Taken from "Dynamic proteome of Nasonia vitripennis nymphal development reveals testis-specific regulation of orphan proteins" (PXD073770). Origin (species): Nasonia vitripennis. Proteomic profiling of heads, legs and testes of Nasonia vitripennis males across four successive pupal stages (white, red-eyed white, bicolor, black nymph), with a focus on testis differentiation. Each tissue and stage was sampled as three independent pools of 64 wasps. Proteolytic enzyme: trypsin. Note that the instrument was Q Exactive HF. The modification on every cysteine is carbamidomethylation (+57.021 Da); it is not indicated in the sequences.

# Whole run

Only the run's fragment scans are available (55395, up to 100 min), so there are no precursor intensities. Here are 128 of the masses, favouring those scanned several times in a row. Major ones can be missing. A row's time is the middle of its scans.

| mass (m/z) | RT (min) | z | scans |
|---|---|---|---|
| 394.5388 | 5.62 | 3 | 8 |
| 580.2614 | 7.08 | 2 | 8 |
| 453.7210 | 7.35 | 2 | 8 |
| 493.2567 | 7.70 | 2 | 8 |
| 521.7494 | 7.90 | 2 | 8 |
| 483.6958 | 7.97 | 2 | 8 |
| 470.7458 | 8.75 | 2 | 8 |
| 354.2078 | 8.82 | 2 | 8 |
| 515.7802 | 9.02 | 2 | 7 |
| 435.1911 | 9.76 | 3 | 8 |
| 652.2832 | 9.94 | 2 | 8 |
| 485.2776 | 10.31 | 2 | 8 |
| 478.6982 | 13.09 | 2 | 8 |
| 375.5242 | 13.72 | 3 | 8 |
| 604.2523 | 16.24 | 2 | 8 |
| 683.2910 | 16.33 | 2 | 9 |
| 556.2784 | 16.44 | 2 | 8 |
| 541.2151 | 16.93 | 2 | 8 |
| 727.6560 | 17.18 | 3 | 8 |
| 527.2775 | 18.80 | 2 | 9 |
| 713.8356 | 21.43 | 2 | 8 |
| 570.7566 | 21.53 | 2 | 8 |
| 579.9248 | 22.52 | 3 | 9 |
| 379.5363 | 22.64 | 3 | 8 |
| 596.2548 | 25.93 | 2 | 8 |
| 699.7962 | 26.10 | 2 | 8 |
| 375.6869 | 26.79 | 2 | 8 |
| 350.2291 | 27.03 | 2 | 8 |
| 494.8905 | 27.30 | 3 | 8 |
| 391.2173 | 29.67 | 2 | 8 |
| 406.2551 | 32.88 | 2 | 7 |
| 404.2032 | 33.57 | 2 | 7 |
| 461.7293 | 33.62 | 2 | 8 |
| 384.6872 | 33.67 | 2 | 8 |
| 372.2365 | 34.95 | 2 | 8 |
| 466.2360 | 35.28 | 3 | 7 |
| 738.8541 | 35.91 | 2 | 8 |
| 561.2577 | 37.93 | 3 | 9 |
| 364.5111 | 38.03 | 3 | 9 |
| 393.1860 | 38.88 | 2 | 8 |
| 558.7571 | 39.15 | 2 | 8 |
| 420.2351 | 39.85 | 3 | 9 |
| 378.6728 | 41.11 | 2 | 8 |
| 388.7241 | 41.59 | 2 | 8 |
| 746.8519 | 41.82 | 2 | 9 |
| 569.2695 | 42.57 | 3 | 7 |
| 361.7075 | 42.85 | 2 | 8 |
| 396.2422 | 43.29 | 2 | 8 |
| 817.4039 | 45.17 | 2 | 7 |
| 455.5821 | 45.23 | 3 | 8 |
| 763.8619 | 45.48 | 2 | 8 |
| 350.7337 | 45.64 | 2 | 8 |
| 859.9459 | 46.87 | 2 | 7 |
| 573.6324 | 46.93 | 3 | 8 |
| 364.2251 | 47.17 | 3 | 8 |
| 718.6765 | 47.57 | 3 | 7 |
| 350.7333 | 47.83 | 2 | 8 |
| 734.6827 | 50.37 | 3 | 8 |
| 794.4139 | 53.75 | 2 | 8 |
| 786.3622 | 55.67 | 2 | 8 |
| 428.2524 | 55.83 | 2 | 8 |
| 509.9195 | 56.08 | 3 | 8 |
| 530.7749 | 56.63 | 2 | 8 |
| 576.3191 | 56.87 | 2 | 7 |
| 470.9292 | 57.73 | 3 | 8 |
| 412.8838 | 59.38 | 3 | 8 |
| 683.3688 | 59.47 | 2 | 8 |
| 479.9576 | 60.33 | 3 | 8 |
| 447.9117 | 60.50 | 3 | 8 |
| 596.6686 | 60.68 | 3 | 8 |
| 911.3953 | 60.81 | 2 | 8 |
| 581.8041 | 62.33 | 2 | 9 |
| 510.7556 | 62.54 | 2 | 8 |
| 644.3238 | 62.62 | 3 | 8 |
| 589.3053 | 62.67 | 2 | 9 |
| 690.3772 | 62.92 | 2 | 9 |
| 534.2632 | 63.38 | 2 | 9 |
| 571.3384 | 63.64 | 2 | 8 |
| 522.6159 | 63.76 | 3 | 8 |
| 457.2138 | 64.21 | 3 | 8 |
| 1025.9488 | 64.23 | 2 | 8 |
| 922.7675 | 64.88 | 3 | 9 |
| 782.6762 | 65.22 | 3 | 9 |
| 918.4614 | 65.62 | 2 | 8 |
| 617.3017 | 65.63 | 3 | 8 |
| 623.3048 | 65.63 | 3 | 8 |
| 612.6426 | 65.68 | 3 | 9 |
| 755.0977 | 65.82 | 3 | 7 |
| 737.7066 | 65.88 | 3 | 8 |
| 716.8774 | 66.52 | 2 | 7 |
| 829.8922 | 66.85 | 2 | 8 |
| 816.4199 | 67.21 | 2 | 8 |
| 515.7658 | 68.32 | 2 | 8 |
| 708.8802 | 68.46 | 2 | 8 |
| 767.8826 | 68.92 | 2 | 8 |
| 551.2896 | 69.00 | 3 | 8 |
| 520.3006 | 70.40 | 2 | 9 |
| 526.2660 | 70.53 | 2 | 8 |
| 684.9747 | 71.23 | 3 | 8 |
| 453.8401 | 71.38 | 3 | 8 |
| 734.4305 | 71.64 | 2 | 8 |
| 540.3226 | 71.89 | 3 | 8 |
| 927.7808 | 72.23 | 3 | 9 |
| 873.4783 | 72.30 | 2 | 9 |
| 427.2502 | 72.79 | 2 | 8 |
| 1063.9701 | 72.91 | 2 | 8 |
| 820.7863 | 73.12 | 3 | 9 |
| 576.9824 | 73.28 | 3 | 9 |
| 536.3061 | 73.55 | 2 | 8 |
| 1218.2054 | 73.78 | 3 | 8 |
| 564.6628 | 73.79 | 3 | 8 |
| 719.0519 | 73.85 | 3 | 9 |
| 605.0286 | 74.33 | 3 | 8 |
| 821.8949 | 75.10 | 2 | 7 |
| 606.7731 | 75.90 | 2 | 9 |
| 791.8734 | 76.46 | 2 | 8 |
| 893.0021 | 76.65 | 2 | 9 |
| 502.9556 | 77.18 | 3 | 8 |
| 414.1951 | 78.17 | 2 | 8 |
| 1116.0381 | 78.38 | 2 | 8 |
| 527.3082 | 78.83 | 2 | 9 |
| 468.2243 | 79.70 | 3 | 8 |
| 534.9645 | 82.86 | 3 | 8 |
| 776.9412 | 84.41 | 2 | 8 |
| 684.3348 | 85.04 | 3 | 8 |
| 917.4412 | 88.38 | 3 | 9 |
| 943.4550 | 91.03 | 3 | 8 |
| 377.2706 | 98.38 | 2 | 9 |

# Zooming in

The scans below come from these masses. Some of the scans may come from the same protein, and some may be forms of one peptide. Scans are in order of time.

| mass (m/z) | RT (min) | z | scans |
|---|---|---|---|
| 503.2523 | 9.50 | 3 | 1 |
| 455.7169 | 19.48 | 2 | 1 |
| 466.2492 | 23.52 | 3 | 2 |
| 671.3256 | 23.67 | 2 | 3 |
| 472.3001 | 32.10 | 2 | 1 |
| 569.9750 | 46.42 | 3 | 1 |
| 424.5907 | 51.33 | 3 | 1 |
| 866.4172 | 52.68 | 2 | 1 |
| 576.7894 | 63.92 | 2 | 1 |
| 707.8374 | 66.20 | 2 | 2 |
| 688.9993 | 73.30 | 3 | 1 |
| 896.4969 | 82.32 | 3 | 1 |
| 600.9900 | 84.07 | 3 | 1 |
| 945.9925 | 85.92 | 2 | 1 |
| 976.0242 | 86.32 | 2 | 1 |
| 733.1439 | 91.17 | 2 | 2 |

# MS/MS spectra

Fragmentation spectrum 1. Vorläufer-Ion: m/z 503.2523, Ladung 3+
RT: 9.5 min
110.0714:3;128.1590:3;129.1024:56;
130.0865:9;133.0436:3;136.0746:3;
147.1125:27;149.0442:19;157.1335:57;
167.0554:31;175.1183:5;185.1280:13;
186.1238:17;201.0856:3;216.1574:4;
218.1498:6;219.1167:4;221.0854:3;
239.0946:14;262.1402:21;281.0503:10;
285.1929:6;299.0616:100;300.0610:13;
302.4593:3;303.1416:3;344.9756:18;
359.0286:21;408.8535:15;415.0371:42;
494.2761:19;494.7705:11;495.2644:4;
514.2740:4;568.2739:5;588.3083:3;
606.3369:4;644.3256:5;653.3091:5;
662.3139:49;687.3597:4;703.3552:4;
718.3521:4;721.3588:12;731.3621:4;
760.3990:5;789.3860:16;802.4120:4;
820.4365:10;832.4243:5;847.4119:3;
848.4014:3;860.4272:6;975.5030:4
Interpreted peaks:
* 147.1125 = y(1)
* 262.1402 = y(2)
* 847.4119 = y(7)
* 975.5030 = y(8)
* 568.2739 = y(9)++
* 662.3139 = y(11)++
* 185.1280 = b(2)
* 129.1024 = y(1)-H2O
* 130.0865 = y(1)-NH3
* 653.3091 = y(11)-H2O++
* 157.1335 = a(2)
* 133.0436 = immonium C(cam)
Matches:
1. ALSTCKDQVKDDK (99%)

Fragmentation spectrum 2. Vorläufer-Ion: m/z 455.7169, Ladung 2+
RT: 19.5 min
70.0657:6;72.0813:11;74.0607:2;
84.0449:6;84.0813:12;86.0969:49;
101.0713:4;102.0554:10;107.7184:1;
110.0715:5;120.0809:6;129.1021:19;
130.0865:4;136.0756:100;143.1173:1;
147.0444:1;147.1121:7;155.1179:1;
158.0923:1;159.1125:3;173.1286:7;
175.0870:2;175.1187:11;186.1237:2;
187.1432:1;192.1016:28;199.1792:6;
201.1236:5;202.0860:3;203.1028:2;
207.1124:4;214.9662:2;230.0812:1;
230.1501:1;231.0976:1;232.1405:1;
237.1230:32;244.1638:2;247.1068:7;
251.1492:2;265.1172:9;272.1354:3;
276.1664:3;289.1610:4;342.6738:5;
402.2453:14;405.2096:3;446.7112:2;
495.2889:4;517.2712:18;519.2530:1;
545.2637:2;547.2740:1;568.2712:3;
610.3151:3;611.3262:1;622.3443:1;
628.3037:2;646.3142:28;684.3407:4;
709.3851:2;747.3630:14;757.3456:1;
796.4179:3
Interpreted peaks:
* 175.1187 = y(1)
* 289.1610 = y(2)
* 402.2453 = y(3)
* 517.2712 = y(4)
* 646.3142 = y(5)
* 747.3630 = y(6)
* 265.1172 = b(2)
* 158.0923 = y(1)-NH3
* 272.1354 = y(2)-NH3
* 628.3037 = y(5)-H2O
* 247.1068 = b(2)-H2O
* 237.1230 = a(2)
* 446.7112 = p-H2O++
* 203.1028 = TE-CO internal
* 231.0976 = TE internal
* 74.0607 = immonium T
* 84.0449 = immonium E-H2O
* 86.0969 = immonium L/I
* 102.0554 = immonium E
* 136.0756 = immonium Y
Matches:
1. YTEDLNR (99%)
Another precursor seems to contribute: LSVDYGKK (2+), giving y(1) 147.1121, b(2) 201.1236, y(4) 495.2889, y(5) 610.3151, y(6) 709.3851, y(7) 796.4179

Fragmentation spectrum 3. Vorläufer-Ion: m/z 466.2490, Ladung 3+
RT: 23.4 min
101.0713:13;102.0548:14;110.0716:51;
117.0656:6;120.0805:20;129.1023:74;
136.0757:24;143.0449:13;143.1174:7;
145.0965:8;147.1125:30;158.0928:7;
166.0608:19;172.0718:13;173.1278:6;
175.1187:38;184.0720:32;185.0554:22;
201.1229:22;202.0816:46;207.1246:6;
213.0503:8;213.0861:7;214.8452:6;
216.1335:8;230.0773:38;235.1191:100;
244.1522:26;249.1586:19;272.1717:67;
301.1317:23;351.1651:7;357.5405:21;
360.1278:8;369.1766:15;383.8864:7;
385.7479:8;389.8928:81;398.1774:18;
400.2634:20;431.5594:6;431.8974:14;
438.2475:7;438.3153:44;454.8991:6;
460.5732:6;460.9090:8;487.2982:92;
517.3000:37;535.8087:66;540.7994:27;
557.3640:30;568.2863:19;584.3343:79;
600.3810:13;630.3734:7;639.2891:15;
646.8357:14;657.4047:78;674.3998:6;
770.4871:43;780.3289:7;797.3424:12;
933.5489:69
Interpreted peaks:
* 175.1187 = y(1)
* 272.1717 = y(2)
* 400.2634 = y(3)
* 487.2982 = y(4)
* 244.1522 = y(4)++
* 600.3810 = y(5)
* 657.4047 = y(6)
* 770.4871 = y(7)
* 385.7479 = y(7)++
* 933.5489 = y(8)
* 535.8087 = y(9)++
* 357.5405 = y(9)+++
* 584.3343 = y(10)++
* 389.8928 = y(10)+++
* 230.0773 = b(2)
* 158.0928 = y(1)-NH3
* 213.0503 = b(2)-NH3
* 780.3289 = b(7)-NH3
* 202.0816 = a(2)
* 460.5732 = p-NH3+++
* 173.1278 = LS-CO internal
* 201.1229 = LS internal
* 207.1246 = PH-CO internal
* 213.0861 = DP internal
* 216.1335 = SK internal
* 235.1191 = PH internal
* 301.1317 = HY internal
* 568.2863 = PHYIG internal
* 110.0716 = immonium H
* 136.0757 = immonium Y
* 460.9090 = p-NH3+++ M+1
Matches:
1. NDPHYIGLSKPR (99%)

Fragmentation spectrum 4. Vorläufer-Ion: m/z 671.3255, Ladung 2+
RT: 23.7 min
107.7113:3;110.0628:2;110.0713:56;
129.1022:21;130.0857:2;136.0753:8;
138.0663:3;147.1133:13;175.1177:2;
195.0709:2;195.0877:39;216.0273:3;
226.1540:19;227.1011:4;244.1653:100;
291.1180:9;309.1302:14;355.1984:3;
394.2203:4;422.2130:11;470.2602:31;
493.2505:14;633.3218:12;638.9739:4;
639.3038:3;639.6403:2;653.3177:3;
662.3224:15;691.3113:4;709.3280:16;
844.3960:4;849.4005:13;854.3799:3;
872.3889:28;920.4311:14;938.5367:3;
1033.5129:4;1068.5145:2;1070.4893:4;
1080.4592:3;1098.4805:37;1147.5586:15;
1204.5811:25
Interpreted peaks:
* 147.1133 = y(1)
* 244.1653 = y(2)
* 470.2602 = y(4)
* 633.3218 = y(5)
* 849.4005 = y(7)
* 920.4311 = y(8)
* 1033.5129 = y(9)
* 1147.5586 = y(10)
* 1204.5811 = y(11)
* 195.0877 = b(2)
* 309.1302 = b(3)
* 422.2130 = b(4)
* 493.2505 = b(5)
* 709.3280 = b(7)
* 872.3889 = b(8)
* 1098.4805 = b(10)
* 129.1022 = y(1)-H2O
* 130.0857 = y(1)-NH3
* 226.1540 = y(2)-H2O
* 355.1984 = y(3)-H2O
* 291.1180 = b(3)-H2O
* 691.3113 = b(7)-H2O
* 854.3799 = b(8)-H2O
* 1080.4592 = b(10)-H2O
* 394.2203 = a(4)
* 844.3960 = a(8)
* 1070.4893 = a(10)
* 662.3224 = p-H2O++
* 227.1011 = PE internal
* 110.0713 = immonium H
* 136.0753 = immonium Y
Matches:
1. HGNLASEYPEPK (99%)

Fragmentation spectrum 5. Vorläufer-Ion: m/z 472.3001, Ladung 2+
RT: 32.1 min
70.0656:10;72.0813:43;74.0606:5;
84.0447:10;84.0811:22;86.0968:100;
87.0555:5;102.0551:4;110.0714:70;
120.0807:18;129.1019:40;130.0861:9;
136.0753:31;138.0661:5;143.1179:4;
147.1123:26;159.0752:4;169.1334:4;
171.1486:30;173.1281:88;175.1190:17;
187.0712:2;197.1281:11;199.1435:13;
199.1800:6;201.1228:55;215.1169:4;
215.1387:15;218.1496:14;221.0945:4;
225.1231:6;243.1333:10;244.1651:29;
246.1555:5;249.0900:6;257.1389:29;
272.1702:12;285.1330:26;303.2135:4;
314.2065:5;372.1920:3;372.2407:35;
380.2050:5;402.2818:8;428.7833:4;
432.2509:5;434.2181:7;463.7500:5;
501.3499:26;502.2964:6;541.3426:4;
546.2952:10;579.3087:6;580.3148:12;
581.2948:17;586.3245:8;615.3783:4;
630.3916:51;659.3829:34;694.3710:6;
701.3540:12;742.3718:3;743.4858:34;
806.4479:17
Interpreted peaks:
* 147.1123 = y(1)
* 303.2135 = y(2)
* 402.2818 = y(3)
* 501.3499 = y(4)
* 630.3916 = y(5)
* 372.2407 = y(6)++
* 428.7833 = y(7)++
* 201.1228 = b(2)
* 314.2065 = b(3)
* 129.1019 = y(1)-H2O
* 130.0861 = y(1)-NH3
* 173.1281 = a(2)
* 171.1486 = VV-CO internal
* 199.1435 = VV internal
* 215.1387 = IE-CO internal
* 225.1231 = IE-H2O internal
* 243.1333 = IE internal
* 72.0813 = immonium V
* 84.0447 = immonium E-H2O
* 84.0811 = immonium K-NH3
* 86.0968 = immonium L/I
* 102.0551 = immonium E
Matches:
1. SLIEVVRK (99%)

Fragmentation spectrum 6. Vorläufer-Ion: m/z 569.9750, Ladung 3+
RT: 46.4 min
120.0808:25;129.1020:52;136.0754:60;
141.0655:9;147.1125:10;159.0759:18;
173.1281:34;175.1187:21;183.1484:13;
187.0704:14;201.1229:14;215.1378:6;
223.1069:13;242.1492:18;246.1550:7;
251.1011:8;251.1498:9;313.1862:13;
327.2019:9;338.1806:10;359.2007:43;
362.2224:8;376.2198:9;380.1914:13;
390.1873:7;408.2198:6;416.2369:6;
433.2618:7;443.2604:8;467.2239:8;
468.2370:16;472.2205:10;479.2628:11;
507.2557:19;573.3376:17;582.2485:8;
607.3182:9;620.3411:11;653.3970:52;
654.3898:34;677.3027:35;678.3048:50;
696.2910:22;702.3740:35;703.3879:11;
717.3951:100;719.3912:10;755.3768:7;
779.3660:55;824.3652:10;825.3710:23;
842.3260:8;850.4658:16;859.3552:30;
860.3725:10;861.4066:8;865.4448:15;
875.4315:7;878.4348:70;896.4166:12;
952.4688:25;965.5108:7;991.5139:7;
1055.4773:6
Interpreted peaks:
* 147.1125 = y(1)
* 507.2557 = y(4)
* 620.3411 = y(5)
* 717.3951 = y(6)
* 359.2007 = y(6)++
* 251.1498 = b(2)
* 380.1914 = b(3)
* 479.2628 = b(4)
* 607.3182 = b(5)
* 779.3660 = b(7)
* 390.1873 = b(7)++
* 878.4348 = b(8)
* 991.5139 = b(9)
* 129.1020 = y(1)-H2O
* 443.2604 = y(4)-CH4SO
* 653.3970 = y(6)-CH4SO
* 327.2019 = y(6)-CH4SO++
* 861.4066 = b(8)-NH3
* 472.2205 = PINM[+15.9949] internal
Matches:
1. IHEVQGDVIPINM[+15.9949]VK (99%)

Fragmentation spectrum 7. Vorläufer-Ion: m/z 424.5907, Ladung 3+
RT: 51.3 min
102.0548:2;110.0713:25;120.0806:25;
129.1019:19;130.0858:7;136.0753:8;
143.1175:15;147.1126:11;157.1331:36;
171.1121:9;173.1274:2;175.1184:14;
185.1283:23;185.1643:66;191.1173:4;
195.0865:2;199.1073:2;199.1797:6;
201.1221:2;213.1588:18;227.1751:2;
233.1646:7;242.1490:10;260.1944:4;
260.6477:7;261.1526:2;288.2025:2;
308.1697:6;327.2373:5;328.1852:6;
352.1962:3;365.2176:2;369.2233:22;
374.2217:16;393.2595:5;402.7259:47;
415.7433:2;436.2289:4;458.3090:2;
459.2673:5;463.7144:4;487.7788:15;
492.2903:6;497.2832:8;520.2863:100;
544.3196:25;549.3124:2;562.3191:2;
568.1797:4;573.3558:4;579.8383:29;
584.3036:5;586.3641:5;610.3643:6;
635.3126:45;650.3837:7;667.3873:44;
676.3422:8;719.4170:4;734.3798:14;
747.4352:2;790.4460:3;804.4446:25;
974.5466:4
Interpreted peaks:
* 175.1184 = y(1)
* 369.2233 = y(3)
* 497.2832 = y(4)
* 610.3643 = y(5)
* 667.3873 = y(6)
* 804.4446 = y(7)
* 402.7259 = y(7)++
* 459.2673 = y(8)++
* 974.5466 = y(9)
* 487.7788 = y(9)++
* 544.3196 = y(10)++
* 579.8383 = y(11)++
* 185.1283 = b(2)
* 352.1962 = y(3)-NH3
* 492.2903 = b(10)-NH3++
* 157.1331 = a(2)
* 143.1175 = LG-CO internal
* 171.1121 = LG internal
* 195.0865 = HG internal
* 242.1490 = LQ internal
* 308.1697 = GIH internal
* 436.2289 = HGLQ internal
* 110.0713 = immonium H
Matches:
1. IALGIHGLQPPR (99%)
Another precursor seems to contribute: IVDPFTR (2+), giving b(2) 213.1588, b(3) 328.1852, y(4) 520.2863, y(5) 635.3126, y(6) 734.3798

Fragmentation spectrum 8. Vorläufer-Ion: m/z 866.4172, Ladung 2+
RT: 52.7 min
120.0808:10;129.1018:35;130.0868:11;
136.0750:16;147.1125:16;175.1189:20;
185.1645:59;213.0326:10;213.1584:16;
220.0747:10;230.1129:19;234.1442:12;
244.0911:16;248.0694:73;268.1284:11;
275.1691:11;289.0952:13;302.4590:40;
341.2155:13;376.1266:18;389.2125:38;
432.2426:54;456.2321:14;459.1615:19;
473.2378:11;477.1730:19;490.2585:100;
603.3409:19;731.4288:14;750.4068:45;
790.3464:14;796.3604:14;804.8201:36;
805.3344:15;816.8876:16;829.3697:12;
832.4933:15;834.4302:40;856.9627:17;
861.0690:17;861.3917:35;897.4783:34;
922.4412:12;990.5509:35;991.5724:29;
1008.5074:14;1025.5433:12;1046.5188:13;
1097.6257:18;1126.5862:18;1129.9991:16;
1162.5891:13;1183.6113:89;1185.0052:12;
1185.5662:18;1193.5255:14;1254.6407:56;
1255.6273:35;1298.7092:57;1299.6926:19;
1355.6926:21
Interpreted peaks:
* 147.1125 = y(1)
* 275.1691 = y(2)
* 389.2125 = y(3)
* 490.2585 = y(4)
* 603.3409 = y(5)
* 750.4068 = y(6)
* 897.4783 = y(7)
* 1025.5433 = y(8)
* 1126.5862 = y(9)
* 1183.6113 = y(10)
* 1254.6407 = y(11)
* 1355.6926 = y(12)
* 248.0694 = b(2)
* 376.1266 = b(3)
* 477.1730 = b(4)
* 129.1018 = y(1)-H2O
* 130.0868 = y(1)-NH3
* 473.2378 = y(4)-NH3
* 1008.5074 = y(8)-NH3
* 459.1615 = b(4)-H2O
* 220.0747 = a(2)
* 230.1129 = QT internal
* 289.0952 = CQ internal
* 120.0808 = immonium F
Matches:
1. SCQTAGTQFFITNQK picked at isotope +1 (99%)

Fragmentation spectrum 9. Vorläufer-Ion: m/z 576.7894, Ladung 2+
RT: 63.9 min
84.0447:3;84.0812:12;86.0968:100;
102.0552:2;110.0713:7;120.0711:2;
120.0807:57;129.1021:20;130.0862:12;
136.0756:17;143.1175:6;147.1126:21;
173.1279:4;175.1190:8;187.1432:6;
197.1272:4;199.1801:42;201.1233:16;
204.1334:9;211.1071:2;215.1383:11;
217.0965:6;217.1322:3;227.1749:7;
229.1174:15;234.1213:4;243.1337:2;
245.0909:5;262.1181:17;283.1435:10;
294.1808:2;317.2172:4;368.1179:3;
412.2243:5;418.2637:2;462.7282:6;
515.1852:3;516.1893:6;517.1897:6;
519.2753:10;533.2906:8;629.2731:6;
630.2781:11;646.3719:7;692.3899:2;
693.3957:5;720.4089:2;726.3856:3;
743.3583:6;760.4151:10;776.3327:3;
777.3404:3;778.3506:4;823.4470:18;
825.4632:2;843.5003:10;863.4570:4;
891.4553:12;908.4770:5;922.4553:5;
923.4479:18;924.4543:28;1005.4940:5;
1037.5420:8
Interpreted peaks:
* 147.1126 = y(1)
* 204.1334 = y(2)
* 317.2172 = y(3)
* 418.2637 = y(4)
* 533.2906 = y(5)
* 646.3719 = y(6)
* 760.4151 = y(7)
* 891.4553 = y(8)
* 1005.4940 = y(9)
* 262.1181 = b(2)
* 129.1021 = y(1)-H2O
* 130.0862 = y(1)-NH3
* 245.0909 = b(2)-NH3
* 234.1213 = a(2)
* 187.1432 = TL-CO internal
* 197.1272 = TL-H2O internal
* 201.1233 = LD-CO internal
* 215.1383 = TL internal
* 229.1174 = LD internal
* 84.0812 = immonium K-NH3
* 86.0968 = immonium L/I
* 120.0807 = immonium F
Matches:
1. FNMNLDTLGK (99%)

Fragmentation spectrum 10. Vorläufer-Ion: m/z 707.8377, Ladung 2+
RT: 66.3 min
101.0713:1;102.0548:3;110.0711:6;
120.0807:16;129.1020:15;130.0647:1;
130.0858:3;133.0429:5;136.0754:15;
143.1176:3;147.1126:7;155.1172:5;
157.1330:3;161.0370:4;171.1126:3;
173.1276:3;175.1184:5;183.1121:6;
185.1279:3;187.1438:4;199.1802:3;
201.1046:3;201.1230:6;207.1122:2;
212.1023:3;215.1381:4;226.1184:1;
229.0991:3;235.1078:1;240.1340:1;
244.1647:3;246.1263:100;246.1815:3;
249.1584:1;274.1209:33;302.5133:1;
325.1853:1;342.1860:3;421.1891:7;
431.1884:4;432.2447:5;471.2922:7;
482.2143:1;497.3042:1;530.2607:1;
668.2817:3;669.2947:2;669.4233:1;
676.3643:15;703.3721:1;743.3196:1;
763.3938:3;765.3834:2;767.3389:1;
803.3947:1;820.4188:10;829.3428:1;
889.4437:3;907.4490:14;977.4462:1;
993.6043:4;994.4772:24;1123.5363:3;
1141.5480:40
Interpreted peaks:
* 147.1126 = y(1)
* 246.1815 = y(2)
* 432.2447 = y(4)
* 676.3643 = y(6)
* 763.3938 = y(7)
* 820.4188 = y(8)
* 907.4490 = y(9)
* 994.4772 = y(10)
* 1141.5480 = y(11)
* 274.1209 = b(2)
* 421.1891 = b(3)
* 129.1020 = y(1)-H2O
* 130.0858 = y(1)-NH3
* 803.3947 = y(8)-NH3
* 889.4437 = y(9)-H2O
* 977.4462 = y(10)-NH3
* 1123.5363 = y(11)-H2O
* 133.0429 = a(1)
* 246.1263 = a(2)
* 207.1122 = FS-CO internal
* 235.1078 = FS internal
* 431.1884 = PFGE internal
* 530.2607 = PFGEV internal
* 102.0548 = immonium E
* 120.0807 = immonium F
Matches:
1. CIFSSGSPFGEVK (99%)

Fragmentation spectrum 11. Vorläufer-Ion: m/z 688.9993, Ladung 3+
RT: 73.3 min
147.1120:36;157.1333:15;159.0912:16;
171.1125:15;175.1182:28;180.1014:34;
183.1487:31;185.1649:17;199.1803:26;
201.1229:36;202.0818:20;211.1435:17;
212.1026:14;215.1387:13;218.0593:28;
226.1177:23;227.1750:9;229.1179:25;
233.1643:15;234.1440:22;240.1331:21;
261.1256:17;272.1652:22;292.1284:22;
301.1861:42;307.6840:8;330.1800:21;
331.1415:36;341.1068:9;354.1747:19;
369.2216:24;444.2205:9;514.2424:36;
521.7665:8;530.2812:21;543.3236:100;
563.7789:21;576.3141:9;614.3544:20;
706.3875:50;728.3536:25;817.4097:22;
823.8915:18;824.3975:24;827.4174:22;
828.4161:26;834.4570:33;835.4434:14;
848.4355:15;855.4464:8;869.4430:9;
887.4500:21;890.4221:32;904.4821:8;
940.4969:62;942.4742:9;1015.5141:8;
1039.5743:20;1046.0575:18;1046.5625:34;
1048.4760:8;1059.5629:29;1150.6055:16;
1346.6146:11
Interpreted peaks:
* 175.1182 = y(1)
* 543.3236 = y(5)
* 272.1652 = y(5)++
* 706.3875 = y(6)
* 1059.5629 = y(9)
* 530.2812 = y(9)++
* 218.0593 = b(2)
* 331.1415 = b(3)
* 444.2205 = b(4)
* 817.4097 = y(7)-NH3
* 521.7665 = y(9)-NH3++
* 354.1747 = PQQ internal
Matches:
1. GCLIENGFDPQQYPTGLR (90%)

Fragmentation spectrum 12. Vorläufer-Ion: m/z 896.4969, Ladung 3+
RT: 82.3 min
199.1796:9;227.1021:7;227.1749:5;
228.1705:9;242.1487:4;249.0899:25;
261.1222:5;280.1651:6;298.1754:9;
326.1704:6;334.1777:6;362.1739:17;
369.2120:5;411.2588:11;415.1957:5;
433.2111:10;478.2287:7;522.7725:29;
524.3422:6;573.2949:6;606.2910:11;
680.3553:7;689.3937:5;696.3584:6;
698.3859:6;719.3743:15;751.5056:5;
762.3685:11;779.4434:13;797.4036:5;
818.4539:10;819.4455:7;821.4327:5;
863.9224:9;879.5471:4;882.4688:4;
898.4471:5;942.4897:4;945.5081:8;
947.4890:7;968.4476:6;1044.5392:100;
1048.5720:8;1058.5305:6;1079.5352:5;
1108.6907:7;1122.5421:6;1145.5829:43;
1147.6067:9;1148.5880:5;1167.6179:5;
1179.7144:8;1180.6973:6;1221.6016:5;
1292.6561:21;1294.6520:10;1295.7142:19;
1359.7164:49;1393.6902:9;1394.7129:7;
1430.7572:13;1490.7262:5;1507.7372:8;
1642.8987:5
Interpreted peaks:
* 478.2287 = y(4)
* 606.2910 = y(5)
* 719.3743 = y(6)
* 818.4539 = y(7)
* 947.4890 = y(8)
* 1044.5392 = y(9)
* 522.7725 = y(9)++
* 1145.5829 = y(10)
* 573.2949 = y(10)++
* 1292.6561 = y(11)
* 1393.6902 = y(12)
* 1507.7372 = y(13)
* 228.1705 = b(2)
* 751.5056 = b(7)
* 1179.7144 = b(13)
* 1642.8987 = b(17)
* 1490.7262 = y(13)-NH3
* 689.3937 = b(15)-NH3++
* 199.1796 = IL-CO internal
* 227.1021 = PE internal
* 227.1749 = IL internal
* 242.1487 = LQ internal
* 280.1651 = PSI-H2O internal
* 298.1754 = PSI internal
* 326.1704 = PEV internal
* 411.2588 = PSIL internal
* 524.3422 = PSILI internal
* 696.3584 = PEVLQE internal
Matches:
1. VKPSILIGASAAANTFTPEVLQEMAK picked at isotope +1 (90%)

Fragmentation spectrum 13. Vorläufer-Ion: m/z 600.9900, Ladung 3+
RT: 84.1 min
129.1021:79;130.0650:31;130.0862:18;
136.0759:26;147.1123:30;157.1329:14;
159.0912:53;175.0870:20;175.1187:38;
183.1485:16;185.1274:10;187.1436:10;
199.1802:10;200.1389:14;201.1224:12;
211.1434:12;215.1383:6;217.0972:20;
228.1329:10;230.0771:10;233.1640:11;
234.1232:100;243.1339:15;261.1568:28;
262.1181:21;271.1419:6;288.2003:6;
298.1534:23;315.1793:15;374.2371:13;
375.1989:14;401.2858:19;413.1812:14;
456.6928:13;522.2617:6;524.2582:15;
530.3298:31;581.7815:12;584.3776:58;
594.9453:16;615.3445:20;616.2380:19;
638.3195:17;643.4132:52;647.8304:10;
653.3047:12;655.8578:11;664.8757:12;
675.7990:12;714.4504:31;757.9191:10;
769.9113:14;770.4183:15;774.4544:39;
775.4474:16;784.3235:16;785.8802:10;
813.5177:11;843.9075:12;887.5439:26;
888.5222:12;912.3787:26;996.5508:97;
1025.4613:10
Interpreted peaks: none made
Matches: no reliable match
Some peaks fit a peptide that may have been co-isolated: YEHADPAQLMLEILR (3+), giving y(1) 175.1187, y(2) 288.2003, y(3) 401.2858, y(4) 530.3298, b(5) 616.2380, y(5) 643.4132, y(6) 774.4544, b(7) 784.3235, y(7) 887.5439, b(8) 912.3787

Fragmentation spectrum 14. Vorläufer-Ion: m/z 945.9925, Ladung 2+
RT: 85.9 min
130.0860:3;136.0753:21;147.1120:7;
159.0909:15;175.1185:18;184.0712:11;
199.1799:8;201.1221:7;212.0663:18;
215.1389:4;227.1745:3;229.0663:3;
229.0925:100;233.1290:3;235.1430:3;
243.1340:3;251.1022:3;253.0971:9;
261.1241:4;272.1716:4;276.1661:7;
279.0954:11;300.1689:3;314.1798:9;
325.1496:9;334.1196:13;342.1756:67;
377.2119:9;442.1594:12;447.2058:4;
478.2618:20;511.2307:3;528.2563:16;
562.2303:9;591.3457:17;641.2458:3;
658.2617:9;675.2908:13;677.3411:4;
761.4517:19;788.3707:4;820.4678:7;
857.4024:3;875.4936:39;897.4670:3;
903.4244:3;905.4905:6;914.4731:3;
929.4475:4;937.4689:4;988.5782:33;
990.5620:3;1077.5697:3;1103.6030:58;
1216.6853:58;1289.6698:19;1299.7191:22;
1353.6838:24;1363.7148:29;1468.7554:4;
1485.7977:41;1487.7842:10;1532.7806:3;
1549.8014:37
Interpreted peaks:
* 175.1185 = y(1)
* 276.1661 = y(2)
* 377.2119 = y(3)
* 478.2618 = y(4)
* 591.3457 = y(5)
* 761.4517 = y(7)
* 875.4936 = y(8)
* 988.5782 = y(9)
* 1103.6030 = y(10)
* 1216.6853 = y(11)
* 1363.7148 = y(12)
* 1549.8014 = y(13)
* 229.0925 = b(2)
* 342.1756 = b(3)
* 528.2563 = b(4)
* 675.2908 = b(5)
* 788.3707 = b(6)
* 1299.7191 = y(12)-CH4SO
* 1485.7977 = y(13)-CH4SO
* 1532.7806 = y(13)-NH3
* 212.0663 = b(2)-NH3
* 325.1496 = b(3)-NH3
* 511.2307 = b(4)-NH3
* 658.2617 = b(5)-NH3
* 314.1798 = a(3)
* 937.4689 = p-NH3++
* 199.1799 = LL-CO internal
* 215.1389 = LT internal
* 227.1745 = LL internal
* 233.1290 = M[+15.9949]L-CO internal
* 261.1241 = M[+15.9949]L internal
* 300.1689 = IW internal
* 334.1196 = WM[+15.9949] internal
* 447.2058 = IWM[+15.9949] internal
* 562.2303 = WM[+15.9949]LD internal
* 159.0909 = immonium W
Matches:
1. NNIWM[+15.9949]LDINGLLTTTR (99%)

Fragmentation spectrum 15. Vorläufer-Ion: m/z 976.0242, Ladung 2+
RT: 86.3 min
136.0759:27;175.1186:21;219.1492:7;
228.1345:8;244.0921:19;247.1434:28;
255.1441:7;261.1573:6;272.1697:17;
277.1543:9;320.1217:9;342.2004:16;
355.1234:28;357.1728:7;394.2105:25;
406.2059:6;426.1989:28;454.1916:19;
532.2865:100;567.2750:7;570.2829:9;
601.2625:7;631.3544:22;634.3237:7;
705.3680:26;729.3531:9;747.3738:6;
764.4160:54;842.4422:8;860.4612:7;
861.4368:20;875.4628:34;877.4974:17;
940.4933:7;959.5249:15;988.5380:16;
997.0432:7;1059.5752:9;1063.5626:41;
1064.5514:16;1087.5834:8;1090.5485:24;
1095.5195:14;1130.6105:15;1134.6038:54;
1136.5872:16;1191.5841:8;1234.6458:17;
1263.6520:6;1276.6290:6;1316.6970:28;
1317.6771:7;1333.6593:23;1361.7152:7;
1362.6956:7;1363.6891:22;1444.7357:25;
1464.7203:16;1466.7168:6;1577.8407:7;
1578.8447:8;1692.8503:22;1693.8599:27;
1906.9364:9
Interpreted peaks:
* 406.2059 = y(3)
* 634.3237 = y(5)
* 705.3680 = y(6)
* 875.4628 = y(8)
* 988.5380 = y(9)
* 1059.5752 = y(10)
* 1130.6105 = y(11)
* 1316.6970 = y(13)
* 1444.7357 = y(15)
* 247.1434 = b(2)
* 394.2105 = b(3)
* 219.1492 = a(2)
* 357.1728 = GIAD internal
Matches:
1. FVFLGAGEAAIGIADLCVK (99%)

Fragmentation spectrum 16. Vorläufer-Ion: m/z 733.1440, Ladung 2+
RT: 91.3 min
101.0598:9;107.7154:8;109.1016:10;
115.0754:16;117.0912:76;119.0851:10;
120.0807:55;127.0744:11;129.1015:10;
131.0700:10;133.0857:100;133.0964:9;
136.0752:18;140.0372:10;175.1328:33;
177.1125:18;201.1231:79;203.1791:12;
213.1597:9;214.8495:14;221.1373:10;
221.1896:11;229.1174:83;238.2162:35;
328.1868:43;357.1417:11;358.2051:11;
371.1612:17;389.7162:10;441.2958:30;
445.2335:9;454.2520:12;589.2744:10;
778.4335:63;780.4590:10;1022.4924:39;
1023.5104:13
Interpreted peaks: none made
Matches: unknown

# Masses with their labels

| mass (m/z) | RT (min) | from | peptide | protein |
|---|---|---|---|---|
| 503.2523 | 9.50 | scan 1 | ALSTCKDQVKDDK | OBP09 |
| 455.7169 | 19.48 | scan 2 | YTEDLNR | Malic enzyme (A0A7M7TDU5) |
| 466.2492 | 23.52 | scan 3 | NDPHYIGLSKPR | Malic enzyme (A0A7M7TDU5) |
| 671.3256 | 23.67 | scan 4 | HGNLASEYPEPK | Malic enzyme (A0A7M7TDU5) |
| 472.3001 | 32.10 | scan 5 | SLIEVVRK | Malic enzyme (A0A7M7TDU5) |
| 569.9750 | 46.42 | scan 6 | IHEVQGDVIPINM[+15.9949]VK | Malic enzyme (A0A7M7TDU5) |
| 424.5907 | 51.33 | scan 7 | IALGIHGLQPPR | Malic enzyme (A0A7M7TDU5) |
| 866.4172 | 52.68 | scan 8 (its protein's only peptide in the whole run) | SCQTAGTQFFITNQK picked at isotope +1 | Uncharacterized protein (A0A7M7G1H8) (rests on one peptide) |
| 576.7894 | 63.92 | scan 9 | FNMNLDTLGK | OBP09 |
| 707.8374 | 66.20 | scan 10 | CIFSSGSPFGEVK | Malic enzyme (A0A7M7TDU5) |
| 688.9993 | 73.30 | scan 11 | GCLIENGFDPQQYPTGLR | OBP09 |
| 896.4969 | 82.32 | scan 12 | VKPSILIGASAAANTFTPEVLQEMAK picked at isotope +1 | Malic enzyme (A0A7M7TDU5) |
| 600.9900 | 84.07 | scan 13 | not assigned | - |
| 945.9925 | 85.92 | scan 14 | NNIWM[+15.9949]LDINGLLTTTR | Malic enzyme (A0A7M7TDU5) |
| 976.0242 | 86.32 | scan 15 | FVFLGAGEAAIGIADLCVK | Malic enzyme (A0A7M7TDU5) |
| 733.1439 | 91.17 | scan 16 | not assigned | - |

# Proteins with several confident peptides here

- Scans 1, 9 and 11: 3 peptides of Putative odorant binding protein 9 (OBP09, G8B1L4). These scans cover residues 31-48 and 89-111 of its 124 residues.
- Scans 2, 3, 4, 5, 6, 7, 10, 12, 14 and 15: 10 peptides of Malic enzyme (A0A7M7TDU5). These scans cover residues 38-52, 74-85, 103-109, 242-253, 335-353, 367-382, 403-436, 468-480 and 563-574 of its 619 residues.